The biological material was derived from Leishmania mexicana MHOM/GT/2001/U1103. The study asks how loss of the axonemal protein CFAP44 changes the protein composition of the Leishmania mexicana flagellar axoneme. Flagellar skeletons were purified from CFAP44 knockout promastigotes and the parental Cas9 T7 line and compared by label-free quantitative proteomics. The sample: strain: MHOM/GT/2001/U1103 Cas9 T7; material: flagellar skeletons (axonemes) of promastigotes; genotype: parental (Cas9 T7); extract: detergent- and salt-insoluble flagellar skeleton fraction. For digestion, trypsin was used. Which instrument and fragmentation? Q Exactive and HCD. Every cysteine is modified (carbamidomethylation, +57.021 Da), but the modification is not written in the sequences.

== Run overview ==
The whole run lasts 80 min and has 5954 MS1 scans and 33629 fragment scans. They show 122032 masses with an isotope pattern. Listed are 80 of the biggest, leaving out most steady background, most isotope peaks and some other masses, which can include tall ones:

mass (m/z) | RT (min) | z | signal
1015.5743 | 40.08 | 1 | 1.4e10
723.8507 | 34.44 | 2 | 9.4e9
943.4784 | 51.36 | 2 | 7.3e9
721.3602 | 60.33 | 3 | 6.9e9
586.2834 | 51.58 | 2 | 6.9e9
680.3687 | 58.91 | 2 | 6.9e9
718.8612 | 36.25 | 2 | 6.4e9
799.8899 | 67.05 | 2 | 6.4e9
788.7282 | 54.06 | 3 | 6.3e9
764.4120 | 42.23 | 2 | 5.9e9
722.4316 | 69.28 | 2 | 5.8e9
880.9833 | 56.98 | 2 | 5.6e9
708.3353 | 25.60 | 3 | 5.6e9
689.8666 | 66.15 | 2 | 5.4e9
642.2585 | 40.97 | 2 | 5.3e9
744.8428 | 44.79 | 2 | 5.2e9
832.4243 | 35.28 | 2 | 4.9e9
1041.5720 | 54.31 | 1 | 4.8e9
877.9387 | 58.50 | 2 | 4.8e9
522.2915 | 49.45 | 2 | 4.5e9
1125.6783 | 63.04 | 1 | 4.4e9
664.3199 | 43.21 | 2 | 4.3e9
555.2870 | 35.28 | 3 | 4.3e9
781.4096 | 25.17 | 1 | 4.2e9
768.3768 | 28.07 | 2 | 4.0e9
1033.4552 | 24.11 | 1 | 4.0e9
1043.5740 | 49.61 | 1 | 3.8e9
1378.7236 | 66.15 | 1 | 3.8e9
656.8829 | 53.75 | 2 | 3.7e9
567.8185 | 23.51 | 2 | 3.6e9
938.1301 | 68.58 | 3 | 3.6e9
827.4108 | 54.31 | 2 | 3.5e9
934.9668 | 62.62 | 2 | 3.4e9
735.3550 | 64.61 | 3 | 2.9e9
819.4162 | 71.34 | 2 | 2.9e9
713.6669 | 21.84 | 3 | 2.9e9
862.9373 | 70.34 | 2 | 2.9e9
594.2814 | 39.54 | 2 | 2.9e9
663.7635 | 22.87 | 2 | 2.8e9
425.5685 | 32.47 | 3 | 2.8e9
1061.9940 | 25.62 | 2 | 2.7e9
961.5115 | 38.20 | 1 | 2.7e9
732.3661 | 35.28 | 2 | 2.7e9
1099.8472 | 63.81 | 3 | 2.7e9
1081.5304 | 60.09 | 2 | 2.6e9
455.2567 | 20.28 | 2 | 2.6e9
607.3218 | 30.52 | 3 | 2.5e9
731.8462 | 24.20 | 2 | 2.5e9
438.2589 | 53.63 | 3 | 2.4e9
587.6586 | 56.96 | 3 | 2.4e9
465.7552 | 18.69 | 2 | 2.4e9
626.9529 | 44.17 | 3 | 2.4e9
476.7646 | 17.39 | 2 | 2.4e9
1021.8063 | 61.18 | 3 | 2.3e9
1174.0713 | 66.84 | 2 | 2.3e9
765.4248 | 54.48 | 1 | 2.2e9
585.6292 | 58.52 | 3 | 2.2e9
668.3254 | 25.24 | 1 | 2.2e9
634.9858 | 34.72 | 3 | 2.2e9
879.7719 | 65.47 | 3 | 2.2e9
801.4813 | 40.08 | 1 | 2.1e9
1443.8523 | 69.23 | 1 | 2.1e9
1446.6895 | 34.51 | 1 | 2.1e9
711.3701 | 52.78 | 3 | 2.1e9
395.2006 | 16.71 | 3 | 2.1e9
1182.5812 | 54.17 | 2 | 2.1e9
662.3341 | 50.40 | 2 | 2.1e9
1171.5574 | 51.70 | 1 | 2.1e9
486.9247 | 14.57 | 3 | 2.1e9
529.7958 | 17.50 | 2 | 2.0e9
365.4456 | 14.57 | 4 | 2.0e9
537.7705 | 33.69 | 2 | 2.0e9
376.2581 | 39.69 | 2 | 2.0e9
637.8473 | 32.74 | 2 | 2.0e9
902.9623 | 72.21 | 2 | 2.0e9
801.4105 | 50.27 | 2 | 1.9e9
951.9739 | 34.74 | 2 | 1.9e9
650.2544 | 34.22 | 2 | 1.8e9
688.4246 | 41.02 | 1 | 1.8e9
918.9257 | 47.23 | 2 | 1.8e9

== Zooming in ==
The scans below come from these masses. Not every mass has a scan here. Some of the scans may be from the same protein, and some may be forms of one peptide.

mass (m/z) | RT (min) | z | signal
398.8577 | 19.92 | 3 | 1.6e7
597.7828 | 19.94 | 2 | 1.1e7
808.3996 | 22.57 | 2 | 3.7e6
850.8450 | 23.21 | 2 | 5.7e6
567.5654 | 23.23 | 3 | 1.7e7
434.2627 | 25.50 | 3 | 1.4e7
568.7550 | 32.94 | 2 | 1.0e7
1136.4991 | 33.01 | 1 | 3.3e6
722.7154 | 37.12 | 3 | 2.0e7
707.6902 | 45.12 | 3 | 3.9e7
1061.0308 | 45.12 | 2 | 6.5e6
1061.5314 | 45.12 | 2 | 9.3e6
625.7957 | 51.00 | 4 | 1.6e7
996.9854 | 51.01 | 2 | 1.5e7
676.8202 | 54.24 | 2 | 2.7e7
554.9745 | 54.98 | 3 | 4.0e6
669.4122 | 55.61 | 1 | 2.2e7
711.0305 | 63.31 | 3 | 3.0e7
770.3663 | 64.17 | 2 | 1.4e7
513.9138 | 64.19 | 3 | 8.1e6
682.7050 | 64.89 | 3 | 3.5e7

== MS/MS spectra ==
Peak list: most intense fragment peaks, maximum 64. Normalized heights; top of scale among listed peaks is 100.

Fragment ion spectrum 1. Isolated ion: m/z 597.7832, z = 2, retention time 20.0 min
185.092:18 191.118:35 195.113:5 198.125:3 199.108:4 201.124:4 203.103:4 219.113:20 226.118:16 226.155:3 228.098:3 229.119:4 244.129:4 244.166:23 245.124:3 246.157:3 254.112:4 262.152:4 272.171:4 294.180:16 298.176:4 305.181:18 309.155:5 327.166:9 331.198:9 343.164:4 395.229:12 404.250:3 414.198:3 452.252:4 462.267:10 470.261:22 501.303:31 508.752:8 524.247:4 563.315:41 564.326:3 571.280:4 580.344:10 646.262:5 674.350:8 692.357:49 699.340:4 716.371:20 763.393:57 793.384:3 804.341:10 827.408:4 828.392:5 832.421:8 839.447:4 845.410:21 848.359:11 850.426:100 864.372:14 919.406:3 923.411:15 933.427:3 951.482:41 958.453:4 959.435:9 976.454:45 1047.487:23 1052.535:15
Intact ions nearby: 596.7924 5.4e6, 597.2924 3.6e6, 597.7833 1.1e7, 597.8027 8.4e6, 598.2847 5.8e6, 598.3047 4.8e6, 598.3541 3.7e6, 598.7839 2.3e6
Sequence: FAMENRDSPK
Confidence: firm
Close rivals: none close
Assigned peaks: y(8) (976.454); a(2) (191.118); y(9) (1047.487); y(2) (244.166); y(7) (845.410); b(2) (219.113); y(6) (716.371); b(7) (864.372); y(3) (331.198); y(8)-17 (959.435); y(7)-17 (828.392); y(7)-18 (827.408); y(9)^2+ (524.247); y(8)-18 (958.453); y(6)-17 (699.340); y(2)-18 (226.155); y(7)-18^2+ (414.198)
Probably co-isolated: AATTSAETSLSR (2+, m/z 597.80): b(3) (244.129); y(2) (262.152); y(4) (462.267); y(5) (563.315); y(6) (692.357); y(7) (763.393); y(8) (850.426)

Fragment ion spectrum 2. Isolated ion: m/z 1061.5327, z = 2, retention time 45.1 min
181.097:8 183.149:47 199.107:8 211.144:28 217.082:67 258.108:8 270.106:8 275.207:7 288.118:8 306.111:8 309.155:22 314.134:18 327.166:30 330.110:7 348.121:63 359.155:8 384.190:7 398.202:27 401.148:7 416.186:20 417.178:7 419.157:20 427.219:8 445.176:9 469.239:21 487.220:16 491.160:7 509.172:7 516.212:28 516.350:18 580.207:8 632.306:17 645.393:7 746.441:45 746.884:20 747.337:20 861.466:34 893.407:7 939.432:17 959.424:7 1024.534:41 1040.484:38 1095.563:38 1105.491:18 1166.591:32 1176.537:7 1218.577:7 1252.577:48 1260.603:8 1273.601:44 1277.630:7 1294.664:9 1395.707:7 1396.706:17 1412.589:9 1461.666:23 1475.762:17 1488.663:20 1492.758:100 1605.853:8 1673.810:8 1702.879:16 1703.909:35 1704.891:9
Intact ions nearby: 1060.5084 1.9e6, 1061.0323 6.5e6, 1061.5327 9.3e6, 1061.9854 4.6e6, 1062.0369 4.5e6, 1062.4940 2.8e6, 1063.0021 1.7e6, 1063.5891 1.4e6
Sequence: TDMAPLPTQAAYDTEQLKK picked at isotope +1
Confidence: firm
Close rivals: none close
Assigned peaks: y(13) (1492.758); b(2) (217.082); b(3) (348.121); int(PL-28) (183.149); y(6) (746.441); y(8) (1024.534); y(9) (1095.563); y(7) (861.466); y(10) (1166.591); int(PTQ) (327.166); b(5) (516.212); int(PL) (211.144); int(PTQA) (398.202); int(PTQ-18) (309.155); int(PTQAA) (469.239); b(4) (419.157); y(13)^2+ (746.884); y(4) (516.350); int(PTQAAY) (632.306); y(12) isotope (1396.706); y(15) (1702.879); y(11) (1294.664); int(EQ) (258.108); int(PT-18) (181.097); int(PT) (199.107); b(12) (1260.603); y(14) (1605.853); int(TEQ) (359.155); y(12) (1395.707); b(3)-18 (330.110); y(11)-17 (1277.630); y(2) (275.207); y(5) (645.393); b(4)-18 (401.148)

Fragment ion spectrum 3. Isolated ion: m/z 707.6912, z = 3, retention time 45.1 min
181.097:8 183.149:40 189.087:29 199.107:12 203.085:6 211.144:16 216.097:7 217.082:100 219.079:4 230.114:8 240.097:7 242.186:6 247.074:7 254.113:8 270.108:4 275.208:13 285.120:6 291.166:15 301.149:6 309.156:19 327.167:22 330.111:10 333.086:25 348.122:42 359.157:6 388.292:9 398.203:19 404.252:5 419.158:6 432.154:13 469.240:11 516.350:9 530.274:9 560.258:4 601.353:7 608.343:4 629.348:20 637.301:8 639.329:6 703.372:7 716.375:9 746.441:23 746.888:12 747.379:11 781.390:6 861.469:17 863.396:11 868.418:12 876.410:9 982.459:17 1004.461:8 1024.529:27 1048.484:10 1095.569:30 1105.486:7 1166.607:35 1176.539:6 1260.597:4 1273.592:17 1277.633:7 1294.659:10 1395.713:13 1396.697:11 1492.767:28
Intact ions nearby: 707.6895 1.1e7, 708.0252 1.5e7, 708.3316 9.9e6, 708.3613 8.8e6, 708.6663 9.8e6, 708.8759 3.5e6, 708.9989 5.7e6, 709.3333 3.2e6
Sequence: TDMAPLPTQAAYDTEQLKK
Confidence: firm
Close rivals: none close
Assigned peaks: b(2) (217.082); b(3) (348.122); int(PL-28) (183.149); y(10) (1166.607); y(9) (1095.569); a(2) (189.087); y(13) (1492.767); y(8) (1024.529); y(6) (746.441); int(PTQ) (327.167); int(PTQ-18) (309.156); int(PTQA) (398.203); y(7) (861.469); int(PL) (211.144); y(12) (1395.713); y(2) (275.208); int(PT) (199.107); y(13)^2+ (746.888); int(PTQAA) (469.240); y(11) (1294.659); b(3)-18 (330.111); y(4) (516.350); y(3) (388.292); int(PT-18) (181.097); int(TQ) (230.114); y(11)-17 (1277.633); int(DM) (247.074); int(TQA) (301.149); int(TEQ) (359.157); int(MA) (203.085); int(LK) (242.186); b(4) (419.158); y(11)-17^2+ (639.329); b(12) (1260.597); int(DM-28) (219.079); int(PLPTQA) (608.343)

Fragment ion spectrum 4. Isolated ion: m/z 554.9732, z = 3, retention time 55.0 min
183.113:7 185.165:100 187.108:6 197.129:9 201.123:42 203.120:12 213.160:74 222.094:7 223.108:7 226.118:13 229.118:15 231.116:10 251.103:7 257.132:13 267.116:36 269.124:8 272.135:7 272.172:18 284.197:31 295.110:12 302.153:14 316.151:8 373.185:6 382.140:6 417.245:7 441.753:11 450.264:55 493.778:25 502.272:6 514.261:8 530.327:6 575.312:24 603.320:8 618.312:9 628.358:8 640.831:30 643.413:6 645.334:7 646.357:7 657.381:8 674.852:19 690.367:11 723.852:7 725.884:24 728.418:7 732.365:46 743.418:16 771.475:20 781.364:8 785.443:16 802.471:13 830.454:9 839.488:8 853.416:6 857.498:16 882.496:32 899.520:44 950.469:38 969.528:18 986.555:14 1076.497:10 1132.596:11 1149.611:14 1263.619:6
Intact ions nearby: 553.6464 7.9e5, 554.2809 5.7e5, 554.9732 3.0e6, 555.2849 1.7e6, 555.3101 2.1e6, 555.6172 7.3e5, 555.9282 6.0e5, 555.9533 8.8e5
Sequence: LVAVMYSPGAFVRPR
Confidence: good
Close rivals: none close
Assigned peaks: a(2) (185.165); b(2) (213.160); y(8)^2+ (450.264); y(8) (899.520); int(MY-28) (267.116); y(8)-17 (882.496); b(3) (284.197); y(11)^2+ (640.831); y(9)^2+ (493.778); y(13)^2+ (725.884); y(10)^2+ (575.312); y(9)-17 (969.528); y(2) (272.172); y(7)-17 (785.443); y(9) (986.555); int(AVM) (302.153); y(10) (1149.611); y(7) (802.471); int(PGA) (226.118); int(VM-28) (203.120); int(MY) (295.110); y(8)-17^2+ (441.753); y(12)^2+ (690.367); y(10)-17 (1132.596); int(VM) (231.116); int(PGAFVR) (628.358); y(5)-17 (657.381); y(6)-17 (728.418); int(YS) (251.103); int(YS-28) (223.108); y(11)-17 (1263.619); int(PGAF) (373.185); int(MYS) (382.140)
Probably co-isolated: SLDIERPSYTNVNR (3+, m/z 555.28): b(2) (201.123); b(3) (316.151); y(4) (502.272); y(5) (603.320); y(7) (853.416); y(8) (950.469)

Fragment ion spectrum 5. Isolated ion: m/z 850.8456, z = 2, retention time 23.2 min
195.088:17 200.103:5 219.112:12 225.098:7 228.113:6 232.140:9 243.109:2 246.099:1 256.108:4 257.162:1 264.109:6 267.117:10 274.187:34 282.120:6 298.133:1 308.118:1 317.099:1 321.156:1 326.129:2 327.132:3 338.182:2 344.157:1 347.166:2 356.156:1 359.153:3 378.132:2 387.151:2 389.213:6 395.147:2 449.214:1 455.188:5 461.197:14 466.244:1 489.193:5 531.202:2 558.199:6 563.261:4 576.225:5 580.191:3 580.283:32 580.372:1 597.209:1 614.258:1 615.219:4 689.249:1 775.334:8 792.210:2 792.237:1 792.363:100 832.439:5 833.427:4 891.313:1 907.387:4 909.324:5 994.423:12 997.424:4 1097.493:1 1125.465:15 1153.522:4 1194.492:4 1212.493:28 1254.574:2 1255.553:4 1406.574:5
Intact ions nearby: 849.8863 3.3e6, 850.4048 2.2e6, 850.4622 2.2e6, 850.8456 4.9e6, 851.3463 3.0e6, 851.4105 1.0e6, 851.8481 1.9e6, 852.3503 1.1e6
Sequence: YMGHSMSDPDNQYR
Confidence: firm
Close rivals: none close
Assigned peaks: y(6) (792.363); y(4) (580.283); y(10) (1212.493); int(GH) (195.088); y(9) (1125.465); a(4) (461.197); y(8) (994.423); a(2) (267.117); y(6)-17 (775.334); int(HS) (225.098); int(GHS) (282.120); int(GHS-18) (264.109); b(8) (909.324); b(4) (489.193); int(PDNQ) (455.188); y(12) (1406.574); b(5) (576.225); y(4)-17 (563.261); y(7) (907.387); y(10)-18 (1194.492); int(PDN) (327.132); int(MGH) (326.129); y(2) (338.182); int(NQ) (243.109); y(2)-17 (321.156); y(3) (466.244); b(6)-18 (689.249); y(3)-17 (449.214); b(8)-18 (891.313)

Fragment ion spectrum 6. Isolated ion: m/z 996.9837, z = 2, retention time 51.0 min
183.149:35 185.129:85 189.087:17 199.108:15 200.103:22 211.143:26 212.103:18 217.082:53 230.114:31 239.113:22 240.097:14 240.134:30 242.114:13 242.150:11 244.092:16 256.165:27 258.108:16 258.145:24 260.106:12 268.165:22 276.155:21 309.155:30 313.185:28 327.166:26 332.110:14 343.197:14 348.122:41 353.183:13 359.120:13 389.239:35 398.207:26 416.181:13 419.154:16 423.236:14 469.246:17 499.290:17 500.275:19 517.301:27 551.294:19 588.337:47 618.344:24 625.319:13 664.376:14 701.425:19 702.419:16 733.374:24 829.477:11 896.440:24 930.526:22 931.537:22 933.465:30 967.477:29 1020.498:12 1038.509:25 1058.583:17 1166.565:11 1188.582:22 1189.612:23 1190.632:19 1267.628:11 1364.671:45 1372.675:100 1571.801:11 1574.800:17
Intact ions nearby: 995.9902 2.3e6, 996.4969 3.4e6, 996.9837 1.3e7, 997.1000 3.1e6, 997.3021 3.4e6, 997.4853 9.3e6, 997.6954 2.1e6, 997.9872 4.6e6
Relative to scan 3, the neutral mass is about 128.10 Da lighter. Recurring here: that scan's b(2), b(3) and b(4). Shifted by that mass: that scan's y(6) to 618.344 (y(5) here), y(7) to 733.374 (y(6) here), y(8) to 896.440 (y(7) here), y(9) to 967.477 (y(8) here), y(10) to 1038.509 (y(9) here).
Sequence: TDMAPLPTQAAYDTEQLK
Confidence: firm
Close rivals: none close
Assigned peaks: b(2) (217.082); y(12) (1364.671); b(3) (348.122); int(PTQ-18) (309.155); y(8) (967.477); y(4) (517.301); int(PTQ) (327.166); y(9) (1038.509); y(5) (618.344); y(7) (896.440); y(6) (733.374); y(4)-17 (500.275); a(2) (189.087); y(14) (1574.800); y(4)-18 (499.290); b(4) (419.154); y(9)-18 (1020.498); y(11) (1267.628); y(10) (1166.565)

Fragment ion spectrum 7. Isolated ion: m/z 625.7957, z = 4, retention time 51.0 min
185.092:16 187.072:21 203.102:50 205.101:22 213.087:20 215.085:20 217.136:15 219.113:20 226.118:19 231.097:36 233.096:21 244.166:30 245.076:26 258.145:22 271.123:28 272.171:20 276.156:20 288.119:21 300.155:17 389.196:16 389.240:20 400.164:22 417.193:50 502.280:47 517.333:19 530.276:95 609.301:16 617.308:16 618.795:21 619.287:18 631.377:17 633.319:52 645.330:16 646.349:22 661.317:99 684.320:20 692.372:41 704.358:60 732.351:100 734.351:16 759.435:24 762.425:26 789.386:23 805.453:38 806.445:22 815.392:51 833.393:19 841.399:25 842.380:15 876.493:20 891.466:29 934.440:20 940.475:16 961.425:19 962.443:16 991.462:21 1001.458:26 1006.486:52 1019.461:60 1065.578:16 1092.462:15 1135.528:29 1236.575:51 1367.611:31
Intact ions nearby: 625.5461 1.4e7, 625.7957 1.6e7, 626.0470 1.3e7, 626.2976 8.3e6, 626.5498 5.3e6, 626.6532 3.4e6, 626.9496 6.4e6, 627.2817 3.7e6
Sequence: MRELMATEGIMTEDEMNKLEK picked at isotope +1
Confidence: firm
Close rivals: none close
Assigned peaks: b(6) (732.351); b(5) (661.317); b(4) (530.276); a(6) (704.358); b(9) (1019.461); a(5) (633.319); y(8) (1006.486); b(7)-18 (815.392); y(10) (1236.575); int(TE-28) (203.102); b(3) (417.193); a(4) (502.280); int(TE) (231.097); y(11) (1367.611); y(7) (891.466); y(9) (1135.528); b(2)-17 (271.123); b(9)-18 (1001.458); int(ED) (245.076); y(6) (762.425); int(MT-28) (205.101); b(3)-17 (400.164); y(2)-18 (258.145); int(TEG) (288.119); y(10)^2+ (618.795); int(MT) (233.096); int(EG) (187.072); y(11)^2+ (684.320); y(2) (276.156); int(MT-18) (215.085); y(3) (389.240); int(TE-18) (213.087); b(7) (833.393); y(4) (517.333); y(5) (631.377); int(EGI) (300.155); b(8) (962.443); a(3) (389.196)

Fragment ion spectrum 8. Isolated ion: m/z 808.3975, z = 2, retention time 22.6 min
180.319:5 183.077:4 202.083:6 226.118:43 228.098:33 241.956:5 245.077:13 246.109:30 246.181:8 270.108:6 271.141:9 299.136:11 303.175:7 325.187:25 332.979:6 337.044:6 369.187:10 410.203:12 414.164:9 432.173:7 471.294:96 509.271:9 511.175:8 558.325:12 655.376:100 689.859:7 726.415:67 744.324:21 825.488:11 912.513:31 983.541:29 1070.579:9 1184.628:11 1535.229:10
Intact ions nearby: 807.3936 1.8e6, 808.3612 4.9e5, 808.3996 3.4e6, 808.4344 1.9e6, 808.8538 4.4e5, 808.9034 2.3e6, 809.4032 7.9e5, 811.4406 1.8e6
Sequence: SGTADNSASVAPSPQVK
Confidence: firm
Close rivals: none close
Assigned peaks: y(6) (655.376); y(4) (471.294); y(7) (726.415); int(PQ) (226.118); b(3)-18 (228.098); y(9) (912.513); b(3) (246.109); int(PQV) (325.187); int(PSPQ) (410.203); y(5) (558.325); b(4)-18 (299.136); y(12) (1184.628); y(8) (825.488); int(PSPQV) (509.271); y(11) (1070.579); b(5)-18 (414.164); y(2) (246.181); b(5) (432.173); int(NS) (202.083)

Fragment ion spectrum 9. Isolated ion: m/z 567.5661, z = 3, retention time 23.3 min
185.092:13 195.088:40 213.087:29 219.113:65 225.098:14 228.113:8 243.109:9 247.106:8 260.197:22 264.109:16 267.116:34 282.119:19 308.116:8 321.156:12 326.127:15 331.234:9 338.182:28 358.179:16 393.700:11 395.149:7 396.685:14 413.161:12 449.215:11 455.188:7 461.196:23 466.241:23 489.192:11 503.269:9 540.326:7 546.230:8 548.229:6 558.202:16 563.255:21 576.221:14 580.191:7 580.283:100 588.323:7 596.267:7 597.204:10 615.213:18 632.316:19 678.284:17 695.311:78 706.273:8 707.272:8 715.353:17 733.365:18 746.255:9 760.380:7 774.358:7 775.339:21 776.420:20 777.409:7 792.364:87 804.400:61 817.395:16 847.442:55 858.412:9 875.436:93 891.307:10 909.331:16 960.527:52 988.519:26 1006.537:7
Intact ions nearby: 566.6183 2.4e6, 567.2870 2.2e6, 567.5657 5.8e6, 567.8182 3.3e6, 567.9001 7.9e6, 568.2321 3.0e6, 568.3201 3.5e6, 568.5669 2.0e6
Same neutral mass as scan 5, in a different charge state and at about the same time. The peaks in common include that scan's b(4), b(5), b(8), y(2), y(3), y(4) and y(6).
Sequence: YMGHSMSDPDNQYR
Confidence: firm
Close rivals: none close
Assigned peaks: y(4) (580.283); y(6) (792.364); y(5) (695.311); a(2) (267.116); y(2) (338.182); y(3) (466.241); a(4) (461.196); y(4)-17 (563.255); y(6)-17 (775.339); int(GHS) (282.119); y(5)-17 (678.284); b(8) (909.331); int(GHS-18) (264.109); int(MGH) (326.127); b(5) (576.221); y(6)^2+ (396.685); y(2)-17 (321.156); int(MGHS) (413.161); y(3)-17 (449.215); b(4) (489.192); b(8)-18 (891.307); y(6)-18 (774.358); int(PDNQ) (455.188); a(5) (548.229)
Probably co-isolated: RAFQETAALK (2+, m/z 567.82): y(2) (260.197); y(3) (331.234); b(4) (503.269); b(5) (632.316); b(6) (733.365); b(7) (804.400); b(8) (875.436); b(9) (988.519)

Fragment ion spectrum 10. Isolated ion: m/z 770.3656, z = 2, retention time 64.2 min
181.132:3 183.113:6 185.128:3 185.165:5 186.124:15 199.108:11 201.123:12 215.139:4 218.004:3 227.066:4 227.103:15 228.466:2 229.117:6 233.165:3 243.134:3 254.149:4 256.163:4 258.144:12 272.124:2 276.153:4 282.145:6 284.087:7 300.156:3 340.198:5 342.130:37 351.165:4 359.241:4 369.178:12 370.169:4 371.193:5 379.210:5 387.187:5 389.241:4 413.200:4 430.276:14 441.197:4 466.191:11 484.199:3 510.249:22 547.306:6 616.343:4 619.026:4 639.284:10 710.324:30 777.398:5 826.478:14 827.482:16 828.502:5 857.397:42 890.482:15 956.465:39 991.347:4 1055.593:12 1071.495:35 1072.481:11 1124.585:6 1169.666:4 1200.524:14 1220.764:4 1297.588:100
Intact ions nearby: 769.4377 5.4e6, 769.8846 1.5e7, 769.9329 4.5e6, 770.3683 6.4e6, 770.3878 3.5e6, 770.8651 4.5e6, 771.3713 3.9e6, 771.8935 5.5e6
Sequence: GGKPEDVFAEMFGR
Confidence: firm
Close rivals: none close
Assigned peaks: y(11) (1297.588); y(7) (857.397); y(8) (956.465); int(PED) (342.130); y(9) (1071.495); y(6) (710.324); y(4) (510.249); int(GK) (186.124); int(PE) (227.103); y(10) (1200.524); int(PE-28) (199.108); y(5) (639.284); y(3) (379.210); b(4) (340.198); int(PEDV) (441.197)

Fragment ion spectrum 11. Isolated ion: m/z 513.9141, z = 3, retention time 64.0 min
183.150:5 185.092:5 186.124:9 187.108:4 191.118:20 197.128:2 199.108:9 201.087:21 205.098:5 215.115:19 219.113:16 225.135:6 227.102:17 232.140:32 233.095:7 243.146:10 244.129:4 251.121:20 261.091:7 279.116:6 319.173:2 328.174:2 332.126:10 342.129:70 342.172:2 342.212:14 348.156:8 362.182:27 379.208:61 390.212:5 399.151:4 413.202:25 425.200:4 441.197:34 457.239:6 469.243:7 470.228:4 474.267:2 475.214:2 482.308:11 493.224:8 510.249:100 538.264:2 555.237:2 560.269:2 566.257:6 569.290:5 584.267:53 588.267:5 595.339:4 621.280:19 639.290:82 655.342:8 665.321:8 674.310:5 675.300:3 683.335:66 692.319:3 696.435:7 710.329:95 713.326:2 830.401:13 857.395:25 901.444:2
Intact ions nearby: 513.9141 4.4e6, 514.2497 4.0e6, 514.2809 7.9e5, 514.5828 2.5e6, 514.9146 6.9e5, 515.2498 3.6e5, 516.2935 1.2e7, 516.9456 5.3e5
Same neutral mass as scan 10, in a different charge state and at about the same time. The peaks in common include that scan's y(3), y(4), y(5), y(6) and y(7).
Sequence: GGKPEDVFAEMFGR
Confidence: firm
Close rivals: none close
Assigned peaks: y(4) (510.249); y(6) (710.329); y(5) (639.290); int(PED) (342.129); b(7) (683.335); y(3) (379.208); b(6) (584.267); int(PEDV) (441.197); y(2) (232.140); y(3)-17 (362.182); y(7) (857.395); int(AE) (201.087); int(MF-28) (251.121); int(FA-28) (191.118); y(2)-17 (215.115); y(5)-18 (621.280); int(PE) (227.102); int(FA) (219.113); b(8) (830.401); b(3) (243.146); int(AEM) (332.126); int(GK) (186.124); int(PE-28) (199.108); a(7) (655.342); int(FAE) (348.156); b(7)-18 (665.321); y(4)-17 (493.224); int(EM-28) (233.095); b(5) (469.243); int(EM) (261.091); b(6)-18 (566.257); b(3)-18 (225.135); int(MF) (279.116); int(PEDVF) (588.267); int(FG) (205.098); b(13)-18^2+ (674.310); y(6)-18 (692.319); b(7)^2+ (342.172); b(9) (901.444)

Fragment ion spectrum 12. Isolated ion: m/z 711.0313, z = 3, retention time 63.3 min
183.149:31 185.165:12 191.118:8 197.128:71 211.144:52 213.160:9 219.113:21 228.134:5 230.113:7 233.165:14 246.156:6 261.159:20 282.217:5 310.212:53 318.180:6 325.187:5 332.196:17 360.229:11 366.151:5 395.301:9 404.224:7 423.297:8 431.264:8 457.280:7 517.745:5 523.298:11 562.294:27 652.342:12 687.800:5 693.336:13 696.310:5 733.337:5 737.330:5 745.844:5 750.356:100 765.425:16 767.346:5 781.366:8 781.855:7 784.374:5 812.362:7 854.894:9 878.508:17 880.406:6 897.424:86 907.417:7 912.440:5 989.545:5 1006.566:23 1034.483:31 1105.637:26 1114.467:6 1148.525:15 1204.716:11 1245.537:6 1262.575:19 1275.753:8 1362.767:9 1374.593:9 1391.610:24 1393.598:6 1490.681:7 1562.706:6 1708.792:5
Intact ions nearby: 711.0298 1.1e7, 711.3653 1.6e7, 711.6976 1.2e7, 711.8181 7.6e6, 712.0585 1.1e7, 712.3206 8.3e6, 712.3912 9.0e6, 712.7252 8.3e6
Sequence: LPVIFAVENNHFGMGTSAAR
Confidence: firm
Close rivals: none close
Assigned peaks: y(8) (750.356); y(9) (897.424); int(PV) (197.128); b(3) (310.212); b(2) (211.144); a(2) (183.149); y(10) (1034.483); y(6) (562.294); y(13) (1391.610); int(FA) (219.113); int(IF) (261.159); y(12) (1262.575); int(IFA) (332.196); y(11) (1148.525); int(IF-28) (233.165); y(7) (693.336); int(VI-28) (185.165); int(VIF) (360.229); a(4) (395.301); y(16)^2+ (854.894); int(VI) (213.160); y(13)-17 (1374.593); int(VIFA) (431.264); b(4) (423.297); y(15)^2+ (781.366); int(FA-28) (191.118); y(4) (404.224); y(14) (1490.681); int(PVIF) (457.280); int(SAA) (230.113); int(FAV) (318.180); y(12)-17 (1245.537); y(2) (246.156); y(13)^2+ (696.310); y(16) (1708.792); y(10)^2+ (517.745); y(13)-17^2+ (687.800); int(NNH) (366.151); y(14)-17^2+ (737.330); y(14)^2+ (745.844); a(3) (282.217)

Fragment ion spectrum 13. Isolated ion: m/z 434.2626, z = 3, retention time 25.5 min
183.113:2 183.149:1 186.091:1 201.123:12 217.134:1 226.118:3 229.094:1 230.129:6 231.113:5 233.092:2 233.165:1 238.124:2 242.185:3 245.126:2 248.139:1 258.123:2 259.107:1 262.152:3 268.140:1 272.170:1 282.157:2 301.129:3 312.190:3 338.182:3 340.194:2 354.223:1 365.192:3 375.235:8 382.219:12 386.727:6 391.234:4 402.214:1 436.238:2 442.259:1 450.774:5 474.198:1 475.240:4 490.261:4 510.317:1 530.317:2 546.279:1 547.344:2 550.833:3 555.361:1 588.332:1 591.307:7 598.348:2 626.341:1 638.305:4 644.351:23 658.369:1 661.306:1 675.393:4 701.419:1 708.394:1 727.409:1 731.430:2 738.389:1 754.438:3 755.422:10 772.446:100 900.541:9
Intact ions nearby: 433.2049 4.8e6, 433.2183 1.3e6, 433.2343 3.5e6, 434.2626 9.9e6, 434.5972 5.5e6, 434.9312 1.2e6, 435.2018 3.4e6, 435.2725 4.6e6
Sequence: TVSLKPQRPFK
Confidence: firm
Close rivals: none close
Assigned peaks: y(6) (772.446); b(2) (201.123); int(PQR) (382.219); y(6)-17 (755.422); y(7) (900.541); y(6)^2+ (386.727); y(7)^2+ (450.774); y(5) (675.393); y(3) (391.234); y(9)^2+ (550.833); int(PQ) (226.118); b(7) (754.438); int(LK) (242.185); b(2)-18 (183.113); y(7)-17^2+ (442.259); int(PQRPF) (626.341); y(5)-17 (658.369); int(KPQR) (510.317)

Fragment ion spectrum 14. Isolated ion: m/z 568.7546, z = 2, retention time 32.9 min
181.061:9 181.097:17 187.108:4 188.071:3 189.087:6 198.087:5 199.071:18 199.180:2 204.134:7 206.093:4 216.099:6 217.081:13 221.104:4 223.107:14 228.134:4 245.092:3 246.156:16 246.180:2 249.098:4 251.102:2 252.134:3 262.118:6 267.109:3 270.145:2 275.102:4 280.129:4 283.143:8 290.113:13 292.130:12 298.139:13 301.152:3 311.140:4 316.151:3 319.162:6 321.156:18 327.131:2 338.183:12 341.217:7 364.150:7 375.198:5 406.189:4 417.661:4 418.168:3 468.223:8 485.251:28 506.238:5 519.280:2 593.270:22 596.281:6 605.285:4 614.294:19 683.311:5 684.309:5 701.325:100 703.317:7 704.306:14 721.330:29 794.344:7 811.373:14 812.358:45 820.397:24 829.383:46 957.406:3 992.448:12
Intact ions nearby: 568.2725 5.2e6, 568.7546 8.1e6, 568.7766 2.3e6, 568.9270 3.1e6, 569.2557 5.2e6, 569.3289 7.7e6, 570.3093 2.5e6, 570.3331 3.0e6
Sequence: GSYQSEFYR
Confidence: firm
Close rivals: none close
Assigned peaks: y(5) (701.325); y(6) (829.383); y(6)-17 (812.358); y(3) (485.251); y(4) (614.294); y(2)-17 (321.156); y(6)-18 (811.373); int(SY-28) (223.107); b(3)-18 (290.113); y(2) (338.183); int(YQ) (292.130); y(7) (992.448); y(3)-17 (468.223); int(FY-28) (283.143); int(SEF) (364.150); y(4)-18 (596.281); int(QS) (216.099); y(5)-18 (683.311); int(QS-18) (198.087); y(6)-18^2+ (406.189); a(3) (280.129); int(FY) (311.140); b(4)-18 (418.168); int(SY) (251.102)
Probably co-isolated: ESVVQSMEAR (2+, m/z 568.27): b(2) (217.081); y(2) (246.156); b(3) (316.151); y(3) (375.198); y(4) (506.238); y(5) (593.270); y(6) (721.330); y(7) (820.397)

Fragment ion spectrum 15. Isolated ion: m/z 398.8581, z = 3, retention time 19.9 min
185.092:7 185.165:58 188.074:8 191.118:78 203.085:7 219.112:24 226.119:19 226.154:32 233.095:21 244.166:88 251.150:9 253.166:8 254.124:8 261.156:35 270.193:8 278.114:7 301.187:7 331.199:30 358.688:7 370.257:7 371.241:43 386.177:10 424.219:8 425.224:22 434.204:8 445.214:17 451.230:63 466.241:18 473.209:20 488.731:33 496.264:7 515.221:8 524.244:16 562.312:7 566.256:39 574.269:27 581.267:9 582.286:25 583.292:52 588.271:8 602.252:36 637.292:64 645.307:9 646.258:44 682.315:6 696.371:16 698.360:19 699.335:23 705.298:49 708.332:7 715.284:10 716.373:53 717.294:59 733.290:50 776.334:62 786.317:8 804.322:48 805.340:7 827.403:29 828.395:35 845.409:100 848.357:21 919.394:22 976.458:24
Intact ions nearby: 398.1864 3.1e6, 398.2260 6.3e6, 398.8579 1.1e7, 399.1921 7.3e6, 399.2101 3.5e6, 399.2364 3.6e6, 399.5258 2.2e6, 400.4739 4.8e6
Same neutral mass as scan 1, in a different charge state and at about the same time. Recurring here: scan 1's b(2), y(2), y(3), y(6), y(7), y(8) and y(9)^2+.
Sequence: FAMENRDSPK
Confidence: firm
Close rivals: none close
Assigned peaks: y(7) (845.409); y(2) (244.166); a(2) (191.118); y(6) (716.373); y(7)-17 (828.395); y(8)^2+ (488.731); y(2)-18 (226.154); y(3) (331.199); y(7)-18 (827.403); y(8) (976.458); b(2) (219.112); y(6)-17 (699.335); int(NRDS) (473.209); y(6)-18 (698.360); y(9)^2+ (524.244); int(NRD) (386.177); int(ENRD) (515.221); y(6)^2+ (358.688)

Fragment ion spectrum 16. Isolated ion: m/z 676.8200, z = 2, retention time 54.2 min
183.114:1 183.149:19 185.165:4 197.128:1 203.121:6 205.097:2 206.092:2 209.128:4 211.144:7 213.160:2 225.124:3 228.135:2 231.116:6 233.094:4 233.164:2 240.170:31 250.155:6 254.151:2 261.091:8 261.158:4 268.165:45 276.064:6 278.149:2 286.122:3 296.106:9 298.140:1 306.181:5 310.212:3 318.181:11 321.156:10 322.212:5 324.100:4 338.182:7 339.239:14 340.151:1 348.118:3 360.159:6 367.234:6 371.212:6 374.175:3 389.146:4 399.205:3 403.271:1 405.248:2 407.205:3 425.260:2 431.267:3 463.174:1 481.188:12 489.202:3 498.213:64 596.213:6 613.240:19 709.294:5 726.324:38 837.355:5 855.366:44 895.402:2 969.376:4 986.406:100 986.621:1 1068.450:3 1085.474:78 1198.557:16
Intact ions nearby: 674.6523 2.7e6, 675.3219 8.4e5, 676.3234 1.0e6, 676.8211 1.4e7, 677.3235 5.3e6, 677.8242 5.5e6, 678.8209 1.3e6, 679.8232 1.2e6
Sequence: GPIVMELDCYR
Confidence: firm
Close rivals: none close
Assigned peaks: y(7) (986.406); y(8) (1085.474); y(3) (498.213); b(3) (268.165); y(6) (855.366); y(5) (726.324); a(3) (240.170); int(PI-28) (183.149); y(4) (613.240); y(9) (1198.557); a(4) (339.239); y(3)-17 (481.188); y(2)-17 (321.156); int(CY-28) (296.106); int(ME) (261.091); y(2) (338.182); int(PI) (211.144); b(3)-18 (250.155); int(VM-28) (203.121); b(4) (367.234); int(DC) (276.064); y(4)-17 (596.213); int(VME) (360.159); int(VM) (231.116); y(6)-18 (837.355); y(5)-17 (709.294); int(IV-28) (185.165); int(CY) (324.100); int(LDC) (389.146); int(ME-28) (233.094); y(7)-17 (969.376); int(MELD) (489.202); int(MEL) (374.175); y(8)-17 (1068.450); int(PIV) (310.212); int(IV) (213.160)

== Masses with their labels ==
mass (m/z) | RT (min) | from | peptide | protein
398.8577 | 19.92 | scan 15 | FAMENRDSPK | pyruvate dehydrogenase (acetyl-transferring) (E9ARS2)
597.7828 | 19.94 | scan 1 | FAMENRDSPK | pyruvate dehydrogenase (acetyl-transferring) (E9ARS2)
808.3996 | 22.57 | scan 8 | SGTADNSASVAPSPQVK | Kinesin (E9AR83)
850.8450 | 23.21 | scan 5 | YMGHSMSDPDNQYR | pyruvate dehydrogenase (acetyl-transferring) (E9ARS2)
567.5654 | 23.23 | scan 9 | YMGHSMSDPDNQYR | pyruvate dehydrogenase (acetyl-transferring) (E9ARS2)
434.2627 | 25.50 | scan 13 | TVSLKPQRPFK | pyruvate dehydrogenase (acetyl-transferring) (E9ARS2)
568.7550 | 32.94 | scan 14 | GSYQSEFYR | pyruvate dehydrogenase (acetyl-transferring) (E9ARS2)
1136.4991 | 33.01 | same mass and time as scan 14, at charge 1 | GSYQSEFYR | pyruvate dehydrogenase (acetyl-transferring) (E9ARS2)
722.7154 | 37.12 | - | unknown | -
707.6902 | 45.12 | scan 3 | TDMAPLPTQAAYDTEQLKK | pyruvate dehydrogenase (acetyl-transferring) (E9ARS2)
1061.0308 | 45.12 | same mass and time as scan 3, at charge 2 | TDMAPLPTQAAYDTEQLKK | pyruvate dehydrogenase (acetyl-transferring) (E9ARS2)
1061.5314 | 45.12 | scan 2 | TDMAPLPTQAAYDTEQLKK picked at isotope +1 | pyruvate dehydrogenase (acetyl-transferring) (E9ARS2)
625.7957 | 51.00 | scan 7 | MRELMATEGIMTEDEMNKLEK picked at isotope +1 | pyruvate dehydrogenase (acetyl-transferring) (E9ARS2)
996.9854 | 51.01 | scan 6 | TDMAPLPTQAAYDTEQLK | pyruvate dehydrogenase (acetyl-transferring) (E9ARS2)
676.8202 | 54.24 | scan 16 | GPIVMELDCYR | pyruvate dehydrogenase (acetyl-transferring) (E9ARS2)
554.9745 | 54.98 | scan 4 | LVAVMYSPGAFVRPR | Kinesin (E9AR83)
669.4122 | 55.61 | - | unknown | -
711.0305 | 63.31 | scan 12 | LPVIFAVENNHFGMGTSAAR | pyruvate dehydrogenase (acetyl-transferring) (E9ARS2)
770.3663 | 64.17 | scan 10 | GGKPEDVFAEMFGR | pyruvate dehydrogenase (acetyl-transferring) (E9ARS2)
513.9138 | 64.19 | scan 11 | GGKPEDVFAEMFGR | pyruvate dehydrogenase (acetyl-transferring) (E9ARS2)
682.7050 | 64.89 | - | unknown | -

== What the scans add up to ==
- Scans 1, 2, 3, 5, 6, 7, 9, 10, 11, 12, 13, 14, 15 and 16: 10 peptides of pyruvate dehydrogenase (acetyl-transferring) (LMXM_18_1380, E9ARS2). These scans cover residues 14-24, 31-49, 114-127, 169-178, 207-235, 269-293 and 311-331 of its 378 residues.
- Scans 4 and 8: 2 peptides of Kinesin (LMXM_17_1110, E9AR83). These scans cover residues 1046-1060 and 1361-1377 of its 1430 residues.